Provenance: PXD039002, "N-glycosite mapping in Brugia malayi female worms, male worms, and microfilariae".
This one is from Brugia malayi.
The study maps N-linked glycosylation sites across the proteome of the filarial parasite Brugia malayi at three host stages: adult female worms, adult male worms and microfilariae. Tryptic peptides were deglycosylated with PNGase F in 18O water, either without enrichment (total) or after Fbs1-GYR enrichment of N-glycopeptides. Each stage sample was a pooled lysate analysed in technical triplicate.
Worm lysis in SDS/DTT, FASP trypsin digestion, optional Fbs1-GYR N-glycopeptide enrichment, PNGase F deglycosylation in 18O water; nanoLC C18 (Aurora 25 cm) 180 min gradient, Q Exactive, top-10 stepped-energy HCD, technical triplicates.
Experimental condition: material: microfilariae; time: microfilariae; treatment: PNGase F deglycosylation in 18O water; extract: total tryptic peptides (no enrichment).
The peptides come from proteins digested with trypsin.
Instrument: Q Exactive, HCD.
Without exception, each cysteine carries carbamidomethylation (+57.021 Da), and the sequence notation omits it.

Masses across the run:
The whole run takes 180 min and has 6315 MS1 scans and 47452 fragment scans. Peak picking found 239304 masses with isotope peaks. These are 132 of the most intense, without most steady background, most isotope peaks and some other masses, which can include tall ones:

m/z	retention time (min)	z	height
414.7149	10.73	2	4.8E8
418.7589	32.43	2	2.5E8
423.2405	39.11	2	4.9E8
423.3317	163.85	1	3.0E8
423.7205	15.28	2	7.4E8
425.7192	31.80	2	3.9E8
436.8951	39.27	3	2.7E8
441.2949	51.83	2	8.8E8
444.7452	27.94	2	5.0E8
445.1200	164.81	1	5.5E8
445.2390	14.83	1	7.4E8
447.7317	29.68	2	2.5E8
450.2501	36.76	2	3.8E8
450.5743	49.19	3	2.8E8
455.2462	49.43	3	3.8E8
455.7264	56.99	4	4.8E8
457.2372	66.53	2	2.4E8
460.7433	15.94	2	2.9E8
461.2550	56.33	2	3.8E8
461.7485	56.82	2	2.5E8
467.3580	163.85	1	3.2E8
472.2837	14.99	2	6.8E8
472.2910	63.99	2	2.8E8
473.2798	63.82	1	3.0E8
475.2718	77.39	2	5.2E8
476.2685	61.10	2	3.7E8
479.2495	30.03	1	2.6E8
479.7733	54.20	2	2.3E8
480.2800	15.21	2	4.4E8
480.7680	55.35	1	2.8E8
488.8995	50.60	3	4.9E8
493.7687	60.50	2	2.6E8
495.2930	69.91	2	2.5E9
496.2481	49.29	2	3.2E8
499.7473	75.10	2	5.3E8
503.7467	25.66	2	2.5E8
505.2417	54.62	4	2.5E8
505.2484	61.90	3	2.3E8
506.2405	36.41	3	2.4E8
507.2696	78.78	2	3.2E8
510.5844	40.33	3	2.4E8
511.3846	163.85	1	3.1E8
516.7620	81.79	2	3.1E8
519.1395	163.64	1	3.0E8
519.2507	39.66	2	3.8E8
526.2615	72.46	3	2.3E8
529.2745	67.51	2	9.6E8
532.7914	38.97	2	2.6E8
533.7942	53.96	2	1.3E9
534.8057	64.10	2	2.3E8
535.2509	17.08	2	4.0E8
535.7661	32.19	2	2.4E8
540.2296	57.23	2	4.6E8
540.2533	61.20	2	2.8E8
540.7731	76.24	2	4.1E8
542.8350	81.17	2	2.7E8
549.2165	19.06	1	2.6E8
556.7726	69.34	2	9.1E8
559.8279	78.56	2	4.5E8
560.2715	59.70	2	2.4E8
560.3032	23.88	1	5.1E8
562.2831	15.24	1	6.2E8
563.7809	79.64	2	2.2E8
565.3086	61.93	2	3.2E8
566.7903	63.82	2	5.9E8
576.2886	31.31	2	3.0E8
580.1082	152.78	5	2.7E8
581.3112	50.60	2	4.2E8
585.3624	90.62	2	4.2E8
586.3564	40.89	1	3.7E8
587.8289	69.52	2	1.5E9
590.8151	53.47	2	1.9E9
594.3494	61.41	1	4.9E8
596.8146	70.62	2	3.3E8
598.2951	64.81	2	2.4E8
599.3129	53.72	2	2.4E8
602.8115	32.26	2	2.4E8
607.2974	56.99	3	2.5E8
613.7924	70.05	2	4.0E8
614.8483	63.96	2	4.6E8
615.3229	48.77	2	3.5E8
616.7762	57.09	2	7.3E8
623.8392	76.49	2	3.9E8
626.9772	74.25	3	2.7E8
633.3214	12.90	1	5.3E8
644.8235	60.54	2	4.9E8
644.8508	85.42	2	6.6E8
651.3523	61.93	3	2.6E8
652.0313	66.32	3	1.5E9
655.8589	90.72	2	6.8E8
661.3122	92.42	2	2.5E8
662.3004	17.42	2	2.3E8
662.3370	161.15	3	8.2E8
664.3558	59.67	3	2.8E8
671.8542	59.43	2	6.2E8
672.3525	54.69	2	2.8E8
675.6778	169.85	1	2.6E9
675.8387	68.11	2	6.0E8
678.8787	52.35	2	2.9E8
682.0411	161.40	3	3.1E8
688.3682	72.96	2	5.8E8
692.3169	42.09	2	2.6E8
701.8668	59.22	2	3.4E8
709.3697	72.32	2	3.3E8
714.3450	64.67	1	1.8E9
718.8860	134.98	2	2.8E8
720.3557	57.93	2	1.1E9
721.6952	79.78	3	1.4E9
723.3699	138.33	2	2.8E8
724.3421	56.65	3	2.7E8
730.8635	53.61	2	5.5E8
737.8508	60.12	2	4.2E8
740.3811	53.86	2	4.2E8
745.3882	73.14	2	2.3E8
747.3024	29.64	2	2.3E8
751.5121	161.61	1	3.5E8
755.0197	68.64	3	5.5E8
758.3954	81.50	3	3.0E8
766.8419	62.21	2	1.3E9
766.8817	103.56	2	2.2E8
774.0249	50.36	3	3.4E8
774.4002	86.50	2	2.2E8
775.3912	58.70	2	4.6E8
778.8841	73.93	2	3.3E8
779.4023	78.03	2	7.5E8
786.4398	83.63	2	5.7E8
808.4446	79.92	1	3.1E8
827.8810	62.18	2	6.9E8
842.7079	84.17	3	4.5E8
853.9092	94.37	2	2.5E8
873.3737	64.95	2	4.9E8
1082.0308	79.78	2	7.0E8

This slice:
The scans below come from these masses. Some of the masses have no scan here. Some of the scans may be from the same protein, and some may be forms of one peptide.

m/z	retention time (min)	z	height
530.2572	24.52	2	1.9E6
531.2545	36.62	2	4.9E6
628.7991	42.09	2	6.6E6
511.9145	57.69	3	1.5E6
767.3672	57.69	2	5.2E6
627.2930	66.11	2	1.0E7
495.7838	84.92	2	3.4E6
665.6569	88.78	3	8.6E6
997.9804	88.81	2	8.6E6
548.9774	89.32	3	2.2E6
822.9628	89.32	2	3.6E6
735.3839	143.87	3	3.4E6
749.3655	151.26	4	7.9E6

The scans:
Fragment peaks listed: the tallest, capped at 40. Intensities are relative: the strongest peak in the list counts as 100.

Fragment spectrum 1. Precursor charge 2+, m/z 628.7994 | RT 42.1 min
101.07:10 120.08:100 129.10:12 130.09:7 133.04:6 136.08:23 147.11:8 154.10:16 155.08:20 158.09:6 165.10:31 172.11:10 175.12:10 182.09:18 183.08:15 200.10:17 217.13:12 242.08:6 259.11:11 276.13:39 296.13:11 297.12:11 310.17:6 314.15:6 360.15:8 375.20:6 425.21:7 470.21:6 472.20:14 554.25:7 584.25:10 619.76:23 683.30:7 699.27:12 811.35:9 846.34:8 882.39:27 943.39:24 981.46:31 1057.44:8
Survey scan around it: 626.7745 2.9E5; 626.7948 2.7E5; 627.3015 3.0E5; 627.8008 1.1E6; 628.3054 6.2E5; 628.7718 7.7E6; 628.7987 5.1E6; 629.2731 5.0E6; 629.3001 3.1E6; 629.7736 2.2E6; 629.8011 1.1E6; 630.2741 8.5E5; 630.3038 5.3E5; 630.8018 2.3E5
Top candidate: FQVAQEESYR, probability 99%
From: BMA-SPC-1 (Bma-spc-1, A0A0H5S2L4)
Explained peaks:
* 101.07 = Imm-Q
* 120.08 = Imm-F
* 136.08 = Imm-Y
* 158.09 = y_1-NH3
* 172.11 = int(AQ-CO)
* 175.12 = y_1
* 200.10 = int(AQ)
* 259.11 = b_2-NH3
* 276.13 = b_2
* 375.20 = b_3
* 425.21 = y_3
* 554.25 = y_4
* 683.30 = y_5
* 811.35 = y_6
* 882.39 = y_7
* 981.46 = y_8

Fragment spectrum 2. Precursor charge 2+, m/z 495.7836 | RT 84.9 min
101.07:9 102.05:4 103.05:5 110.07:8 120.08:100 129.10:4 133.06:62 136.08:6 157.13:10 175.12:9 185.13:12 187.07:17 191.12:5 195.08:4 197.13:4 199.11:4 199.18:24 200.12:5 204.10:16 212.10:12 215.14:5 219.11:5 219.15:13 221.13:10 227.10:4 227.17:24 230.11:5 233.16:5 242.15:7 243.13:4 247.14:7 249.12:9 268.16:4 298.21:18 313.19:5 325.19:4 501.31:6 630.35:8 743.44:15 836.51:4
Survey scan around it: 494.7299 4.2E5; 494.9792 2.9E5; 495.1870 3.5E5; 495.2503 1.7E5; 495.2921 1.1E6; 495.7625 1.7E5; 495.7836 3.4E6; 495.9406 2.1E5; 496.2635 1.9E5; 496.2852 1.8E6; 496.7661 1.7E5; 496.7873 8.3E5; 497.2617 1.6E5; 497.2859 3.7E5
Top candidate: ILALQTFAN, probability 95%
From: BMA-SPC-1 (Bma-spc-1, A0A0H5S2L4)
Explained peaks:
* 101.07 = Imm-Q
* 120.08 = Imm-F
* 133.06 = y_1
* 157.13 = int(LA-CO)
* 185.13 = int(LA)
* 187.07 = y_2-NH3
* 191.12 = int(FA-CO)
* 199.18 = a_2
* 204.10 = y_2
* 212.10 = int(QT-H2O)
* 219.11 = int(FA)
* 221.13 = int(TF-CO)
* 227.17 = b_2
* 230.11 = int(QT)
* 242.15 = int(LQ)
* 249.12 = int(TF)
* 298.21 = b_3
* 313.19 = int(ALQ)

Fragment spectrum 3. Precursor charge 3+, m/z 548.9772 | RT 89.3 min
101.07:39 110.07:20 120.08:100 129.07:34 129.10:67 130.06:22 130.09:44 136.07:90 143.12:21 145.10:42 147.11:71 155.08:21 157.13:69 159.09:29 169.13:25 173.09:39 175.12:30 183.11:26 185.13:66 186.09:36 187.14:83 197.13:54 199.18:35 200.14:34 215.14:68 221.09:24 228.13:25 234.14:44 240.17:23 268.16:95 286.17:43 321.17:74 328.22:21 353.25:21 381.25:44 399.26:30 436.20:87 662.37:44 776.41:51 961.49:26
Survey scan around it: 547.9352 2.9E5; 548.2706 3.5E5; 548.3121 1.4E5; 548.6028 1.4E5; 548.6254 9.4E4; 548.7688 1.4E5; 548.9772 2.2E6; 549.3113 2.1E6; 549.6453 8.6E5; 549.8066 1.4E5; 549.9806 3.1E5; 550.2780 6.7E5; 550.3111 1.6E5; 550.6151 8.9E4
Top candidate: IATLITAGQNLIDSSK, probability 99%
From: BMA-SPC-1 (Bma-spc-1, A0A0H5S2L4)
Explained peaks:
* 101.07 = Imm-Q
* 129.07 = int(AG)
* 129.10 = y_1-H2O
* 130.09 = y_1-NH3
* 145.10 = int(AT-CO)
* 147.11 = y_1
* 155.08 = int(AT-H2O)
* 157.13 = a_2
* 173.09 = int(AT)
* 185.13 = b_2
* 186.09 = int(GQ)
* 187.14 = int(TL-CO)
* 197.13 = int(TL-H2O)
* 200.14 = int(NL-CO)
* 215.14 = int(TL)
* 228.13 = int(NL)
* 234.14 = y_2
* 268.16 = b_3-H2O
* 286.17 = b_3
* 321.17 = y_3
* 328.22 = int(TLI)
* 381.25 = b_4-H2O
* 399.26 = b_4
* 436.20 = y_4
* 662.37 = y_6
* 776.41 = y_7
* 961.49 = y_9

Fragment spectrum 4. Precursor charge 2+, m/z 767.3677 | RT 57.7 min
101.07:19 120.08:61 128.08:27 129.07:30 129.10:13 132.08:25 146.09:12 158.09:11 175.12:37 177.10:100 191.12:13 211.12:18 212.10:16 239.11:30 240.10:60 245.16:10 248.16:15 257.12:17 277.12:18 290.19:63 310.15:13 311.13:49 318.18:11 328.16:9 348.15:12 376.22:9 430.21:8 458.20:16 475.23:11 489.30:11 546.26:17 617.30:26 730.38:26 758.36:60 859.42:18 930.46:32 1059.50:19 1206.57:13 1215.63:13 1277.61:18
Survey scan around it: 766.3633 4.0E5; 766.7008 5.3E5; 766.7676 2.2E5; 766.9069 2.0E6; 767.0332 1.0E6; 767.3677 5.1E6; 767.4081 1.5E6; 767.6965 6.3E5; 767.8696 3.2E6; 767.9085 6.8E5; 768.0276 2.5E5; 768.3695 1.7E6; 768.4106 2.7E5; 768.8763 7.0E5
Top candidate: QQAFEAELAANADR, probability 99%
From: BMA-SPC-1 (Bma-spc-1, A0A0H5S2L4)
Explained peaks:
* 101.07 = a_1
* 120.08 = Imm-F
* 158.09 = y_1-NH3
* 175.12 = y_1
* 239.11 = b_2-H2O
* 240.10 = b_2-NH3
* 257.12 = b_2
* 277.12 = int(FE)
* 310.15 = b_3-H2O
* 311.13 = b_3-NH3
* 328.16 = b_3
* 348.15 = int(AFE)
* 458.20 = b_4-NH3
* 475.23 = b_4
* 546.26 = y_5
* 617.30 = y_6
* 730.38 = y_7
* 758.36 = parent-H2O^2+
* 859.42 = y_8
* 930.46 = y_9
* 1059.50 = b_10
* 1206.57 = y_11
* 1277.61 = y_12

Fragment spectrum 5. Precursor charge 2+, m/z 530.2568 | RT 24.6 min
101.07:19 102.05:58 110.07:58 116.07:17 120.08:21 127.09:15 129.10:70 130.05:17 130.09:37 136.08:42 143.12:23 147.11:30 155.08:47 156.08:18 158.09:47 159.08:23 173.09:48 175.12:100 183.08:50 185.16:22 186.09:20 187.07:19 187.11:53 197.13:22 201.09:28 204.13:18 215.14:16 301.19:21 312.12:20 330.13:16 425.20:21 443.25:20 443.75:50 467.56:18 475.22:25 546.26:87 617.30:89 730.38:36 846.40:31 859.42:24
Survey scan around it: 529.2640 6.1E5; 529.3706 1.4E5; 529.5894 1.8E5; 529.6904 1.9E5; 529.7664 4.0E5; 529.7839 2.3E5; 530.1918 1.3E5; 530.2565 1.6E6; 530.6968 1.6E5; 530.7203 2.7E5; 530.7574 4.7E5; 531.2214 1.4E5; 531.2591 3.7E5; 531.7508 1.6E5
Against scan 4, the neutral mass is about 474.22 Da lighter. Recurring here: that scan's y_1, y_5, y_6, y_7 and y_8.
Top candidate: EAELAANADR, probability 99%
From: BMA-SPC-1 (Bma-spc-1, A0A0H5S2L4)
Explained peaks:
* 102.05 = a_1
* 158.09 = y_1-NH3
* 159.08 = int(AD-CO)
* 173.09 = a_2
* 175.12 = y_1
* 183.08 = b_2-H2O
* 186.09 = int(AN)
* 187.07 = int(AD)
* 201.09 = b_2
* 312.12 = b_3-H2O
* 330.13 = b_3
* 425.20 = b_4-H2O
* 475.22 = y_4
* 546.26 = y_5
* 617.30 = y_6
* 730.38 = y_7
* 859.42 = y_8

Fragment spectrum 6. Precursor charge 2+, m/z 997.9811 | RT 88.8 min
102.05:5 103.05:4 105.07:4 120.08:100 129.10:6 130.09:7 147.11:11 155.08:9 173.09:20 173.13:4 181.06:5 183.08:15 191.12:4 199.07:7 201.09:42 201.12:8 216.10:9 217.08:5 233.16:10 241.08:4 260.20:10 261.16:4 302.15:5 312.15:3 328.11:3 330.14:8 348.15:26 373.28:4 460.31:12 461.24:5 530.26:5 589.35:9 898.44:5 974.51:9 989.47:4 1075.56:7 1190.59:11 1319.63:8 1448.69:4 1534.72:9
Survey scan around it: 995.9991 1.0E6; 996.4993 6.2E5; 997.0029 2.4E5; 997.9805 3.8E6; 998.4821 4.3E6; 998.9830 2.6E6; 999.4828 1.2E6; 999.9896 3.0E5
Top candidate: EAFLSQEDTGDNVESLIK, probability 99%
From: BMA-SPC-1 (Bma-spc-1, A0A0H5S2L4)
Explained peaks:
* 102.05 = a_1
* 120.08 = Imm-F
* 129.10 = y_1-H2O
* 130.09 = y_1-NH3
* 147.11 = y_1
* 173.09 = a_2
* 173.13 = int(LS-CO)
* 183.08 = b_2-H2O
* 199.07 = int(DT-H2O)
* 201.09 = b_2
* 201.12 = int(LS)
* 216.10 = int(SQ)
* 217.08 = int(DT)
* 233.16 = int(FL-CO)
* 260.20 = y_2
* 261.16 = int(FL)
* 330.14 = b_3-H2O
* 348.15 = b_3
* 373.28 = y_3
* 460.31 = y_4
* 461.24 = b_4
* 530.26 = b_5-H2O
* 589.35 = y_5
* 974.51 = y_9
* 989.47 = parent-NH3^2+
* 1075.56 = y_10
* 1190.59 = y_11
* 1319.63 = y_12
* 1534.72 = y_14

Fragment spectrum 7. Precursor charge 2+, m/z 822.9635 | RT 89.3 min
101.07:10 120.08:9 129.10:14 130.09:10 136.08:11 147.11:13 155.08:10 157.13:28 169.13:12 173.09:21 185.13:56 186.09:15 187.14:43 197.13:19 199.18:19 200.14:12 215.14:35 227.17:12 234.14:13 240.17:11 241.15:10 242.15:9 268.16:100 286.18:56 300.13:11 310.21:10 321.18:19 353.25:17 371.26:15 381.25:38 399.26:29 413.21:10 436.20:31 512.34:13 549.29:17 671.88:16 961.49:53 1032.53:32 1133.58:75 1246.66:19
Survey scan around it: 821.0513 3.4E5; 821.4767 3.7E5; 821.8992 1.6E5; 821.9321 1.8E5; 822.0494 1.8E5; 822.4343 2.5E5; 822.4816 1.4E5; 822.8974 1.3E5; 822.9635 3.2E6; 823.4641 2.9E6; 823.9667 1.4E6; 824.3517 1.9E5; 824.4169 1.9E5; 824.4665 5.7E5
The same neutral mass as scan 3, in a different charge state and at about the same time. Recurring here: scan 3's b_2, b_3, b_4, y_1, y_2, y_3, y_4 and y_9.
Top candidate: IATLITAGQNLIDSSK, probability 99%
From: BMA-SPC-1 (Bma-spc-1, A0A0H5S2L4)
Explained peaks:
* 101.07 = Imm-Q
* 129.10 = y_1-H2O
* 130.09 = y_1-NH3
* 147.11 = y_1
* 155.08 = int(AT-H2O)
* 157.13 = a_2
* 173.09 = int(AT)
* 185.13 = b_2
* 186.09 = int(GQ)
* 187.14 = int(TL-CO)
* 197.13 = int(TL-H2O)
* 199.18 = int(LI-CO)
* 215.14 = int(TL)
* 227.17 = int(LI)
* 234.14 = y_2
* 268.16 = b_3-H2O
* 286.18 = b_3
* 300.13 = int(GQN)
* 321.18 = y_3
* 371.26 = a_4
* 381.25 = b_4-H2O
* 399.26 = b_4
* 413.21 = int(GQNL)
* 436.20 = y_4
* 512.34 = b_5
* 549.29 = y_5
* 961.49 = y_9
* 1032.53 = y_10
* 1133.58 = y_11
* 1246.66 = y_12

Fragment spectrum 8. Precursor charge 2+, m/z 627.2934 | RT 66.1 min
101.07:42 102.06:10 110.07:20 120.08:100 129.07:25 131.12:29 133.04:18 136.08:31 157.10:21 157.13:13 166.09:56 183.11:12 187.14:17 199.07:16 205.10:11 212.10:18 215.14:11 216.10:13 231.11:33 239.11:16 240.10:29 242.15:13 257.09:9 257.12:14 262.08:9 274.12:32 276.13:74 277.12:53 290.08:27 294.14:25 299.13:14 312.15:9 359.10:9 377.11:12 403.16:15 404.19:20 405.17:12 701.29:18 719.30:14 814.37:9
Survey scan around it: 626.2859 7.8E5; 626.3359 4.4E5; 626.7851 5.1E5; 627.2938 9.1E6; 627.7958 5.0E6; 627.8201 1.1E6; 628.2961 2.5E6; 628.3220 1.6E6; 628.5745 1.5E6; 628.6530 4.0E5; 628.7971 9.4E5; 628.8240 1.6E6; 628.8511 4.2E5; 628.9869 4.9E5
Top candidate: LCESQTLQQF, probability 99%
From: BMA-SPC-1 (Bma-spc-1, A0A0H5S2L4)
Explained peaks:
* 101.07 = Imm-Q
* 102.06 = Imm-E
* 120.08 = Imm-F
* 133.04 = Imm-C(cam)
* 166.09 = y_1
* 274.12 = b_2
* 276.13 = y_2-H2O
* 277.12 = y_2-NH3
* 294.14 = y_2
* 359.10 = int(CES-H2O)
* 377.11 = int(CES)
* 403.16 = b_3
* 404.19 = y_3-H2O
* 405.17 = y_3-NH3
* 701.29 = b_6-H2O
* 719.30 = b_6
* 814.37 = b_7-H2O

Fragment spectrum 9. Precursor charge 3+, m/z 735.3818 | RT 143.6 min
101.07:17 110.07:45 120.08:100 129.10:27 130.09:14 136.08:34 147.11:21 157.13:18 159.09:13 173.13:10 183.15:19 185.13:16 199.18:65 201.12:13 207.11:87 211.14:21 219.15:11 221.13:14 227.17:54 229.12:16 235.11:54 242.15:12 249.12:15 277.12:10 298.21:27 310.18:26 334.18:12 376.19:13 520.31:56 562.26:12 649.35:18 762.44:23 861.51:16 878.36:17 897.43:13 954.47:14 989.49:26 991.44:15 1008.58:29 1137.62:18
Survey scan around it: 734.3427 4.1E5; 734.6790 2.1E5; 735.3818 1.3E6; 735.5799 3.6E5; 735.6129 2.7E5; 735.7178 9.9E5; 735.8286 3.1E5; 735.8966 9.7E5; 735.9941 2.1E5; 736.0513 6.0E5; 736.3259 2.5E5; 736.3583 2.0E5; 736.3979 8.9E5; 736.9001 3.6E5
Top candidate: ILALQTFANQLINSDHYDK, probability 90%
From: BMA-SPC-1 (Bma-spc-1, A0A0H5S2L4)
Explained peaks:
* 101.07 = Imm-Q
* 110.07 = Imm-H
* 120.08 = Imm-F
* 129.10 = y_1-H2O
* 130.09 = y_1-NH3
* 136.08 = Imm-Y
* 147.11 = y_1
* 157.13 = int(LA-CO)
* 185.13 = int(LA)
* 199.18 = a_2
* 221.13 = int(TF-CO)
* 227.17 = b_2
* 242.15 = int(LQ)
* 249.12 = int(TF)
* 298.21 = b_3
* 562.26 = y_4
* 878.36 = y_7
* 897.43 = y_15^2+
* 989.49 = y_17^2+
* 991.44 = y_8
Looks chimeric with: SFVEFVLEPLYK, charge 2, m/z 735.90; its peaks: b_2 235.11, y_2 310.18, b_3 334.18, y_4 520.31, y_5 649.35, y_6 762.44, y_7 861.51, y_8 1008.58, y_9 1137.62

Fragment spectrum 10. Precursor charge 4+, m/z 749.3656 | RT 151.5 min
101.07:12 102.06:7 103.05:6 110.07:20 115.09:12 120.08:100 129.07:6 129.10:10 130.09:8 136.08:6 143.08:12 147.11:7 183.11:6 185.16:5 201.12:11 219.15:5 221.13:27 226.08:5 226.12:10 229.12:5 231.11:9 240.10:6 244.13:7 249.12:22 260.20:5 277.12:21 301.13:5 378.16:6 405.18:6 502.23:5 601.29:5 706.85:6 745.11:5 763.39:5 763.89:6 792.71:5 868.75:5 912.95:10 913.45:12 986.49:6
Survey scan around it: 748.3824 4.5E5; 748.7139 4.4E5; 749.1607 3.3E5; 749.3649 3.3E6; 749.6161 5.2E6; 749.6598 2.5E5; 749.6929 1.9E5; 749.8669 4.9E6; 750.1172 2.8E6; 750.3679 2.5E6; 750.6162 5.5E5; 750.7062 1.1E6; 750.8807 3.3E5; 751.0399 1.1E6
Top candidate: AATFEVFEQFGNQLLNSHHYASENIK, probability 90%
From: BMA-SPC-1 (Bma-spc-1, A0A0H5S2L4)
Explained peaks:
* 101.07 = Imm-Q
* 102.06 = Imm-E
* 110.07 = Imm-H
* 115.09 = a_2
* 120.08 = Imm-F
* 129.10 = y_1-H2O
* 130.09 = y_1-NH3
* 136.08 = Imm-Y
* 143.08 = b_2
* 147.11 = y_1
* 201.12 = int(EV-CO)
* 221.13 = int(TF-CO)
* 226.12 = b_3-H2O
* 229.12 = int(EV)
* 231.11 = int(TF-H2O)
* 244.13 = b_3
* 249.12 = int(TF)
* 260.20 = y_2
* 277.12 = int(FE)
* 301.13 = int(HY)
* 378.16 = int(TFE)
* 405.18 = int(FEQ)
* 502.23 = b_5-H2O
* 601.29 = b_6-H2O
* 706.85 = y_12^2+
* 745.11 = parent-NH3^4+
* 763.39 = y_13^2+
* 763.89 = y_13^2+ isotope
* 792.71 = y_20^3+
* 868.75 = y_22^3+
* 912.95 = y_16^2+
* 913.45 = y_16^2+ isotope
* 986.49 = y_17^2+

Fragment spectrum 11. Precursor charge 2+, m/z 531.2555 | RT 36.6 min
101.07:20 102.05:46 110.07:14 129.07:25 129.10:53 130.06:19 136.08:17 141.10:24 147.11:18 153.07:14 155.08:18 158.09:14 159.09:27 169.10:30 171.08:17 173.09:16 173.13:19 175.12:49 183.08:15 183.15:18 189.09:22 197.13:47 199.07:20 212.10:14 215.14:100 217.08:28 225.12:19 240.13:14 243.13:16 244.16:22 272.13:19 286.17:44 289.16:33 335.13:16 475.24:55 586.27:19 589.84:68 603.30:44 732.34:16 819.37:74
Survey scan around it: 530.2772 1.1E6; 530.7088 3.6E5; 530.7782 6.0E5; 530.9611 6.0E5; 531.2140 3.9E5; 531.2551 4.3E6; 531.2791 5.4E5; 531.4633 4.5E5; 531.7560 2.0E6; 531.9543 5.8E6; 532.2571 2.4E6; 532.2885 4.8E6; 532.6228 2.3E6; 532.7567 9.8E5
Top candidate: ELSEQWNR, probability 99%
From: BMA-SPC-1 (Bma-spc-1, A0A0H5S2L4)
Explained peaks:
* 101.07 = Imm-Q
* 102.05 = a_1
* 158.09 = y_1-NH3
* 159.09 = Imm-W
* 175.12 = y_1
* 189.09 = int(SE-CO)
* 199.07 = int(SE-H2O)
* 215.14 = a_2
* 217.08 = int(SE)
* 225.12 = b_2-H2O
* 243.13 = b_2
* 272.13 = y_2-NH3
* 289.16 = y_2
* 475.24 = y_3
* 586.27 = y_4-NH3
* 603.30 = y_4
* 732.34 = y_5
* 819.37 = y_6

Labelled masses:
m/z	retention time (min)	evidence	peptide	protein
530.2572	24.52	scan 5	EAELAANADR	Bma-spc-1
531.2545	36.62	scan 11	ELSEQWNR	Bma-spc-1
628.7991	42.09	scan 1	FQVAQEESYR	Bma-spc-1
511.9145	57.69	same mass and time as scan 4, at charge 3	QQAFEAELAANADR	Bma-spc-1
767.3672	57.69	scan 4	QQAFEAELAANADR	Bma-spc-1
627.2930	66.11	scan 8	LCESQTLQQF	Bma-spc-1
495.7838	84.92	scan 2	ILALQTFAN	Bma-spc-1
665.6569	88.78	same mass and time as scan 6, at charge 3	EAFLSQEDTGDNVESLIK	Bma-spc-1
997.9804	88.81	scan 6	EAFLSQEDTGDNVESLIK	Bma-spc-1
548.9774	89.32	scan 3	IATLITAGQNLIDSSK	Bma-spc-1
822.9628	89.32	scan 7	IATLITAGQNLIDSSK	Bma-spc-1
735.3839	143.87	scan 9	ILALQTFANQLINSDHYDK	Bma-spc-1
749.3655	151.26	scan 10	AATFEVFEQFGNQLLNSHHYASENIK	Bma-spc-1

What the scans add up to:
- Scans 1, 2, 3, 4, 5, 6, 7, 8, 9, 10 and 11: 10 peptides of BMA-SPC-1 (Bma-spc-1, A0A0H5S2L4). These scans cover residues 1276-1283, 1352-1377, 1425-1442, 1458-1476, 1504-1513, 1528-1537 and 1549-1578 of its 2424 residues.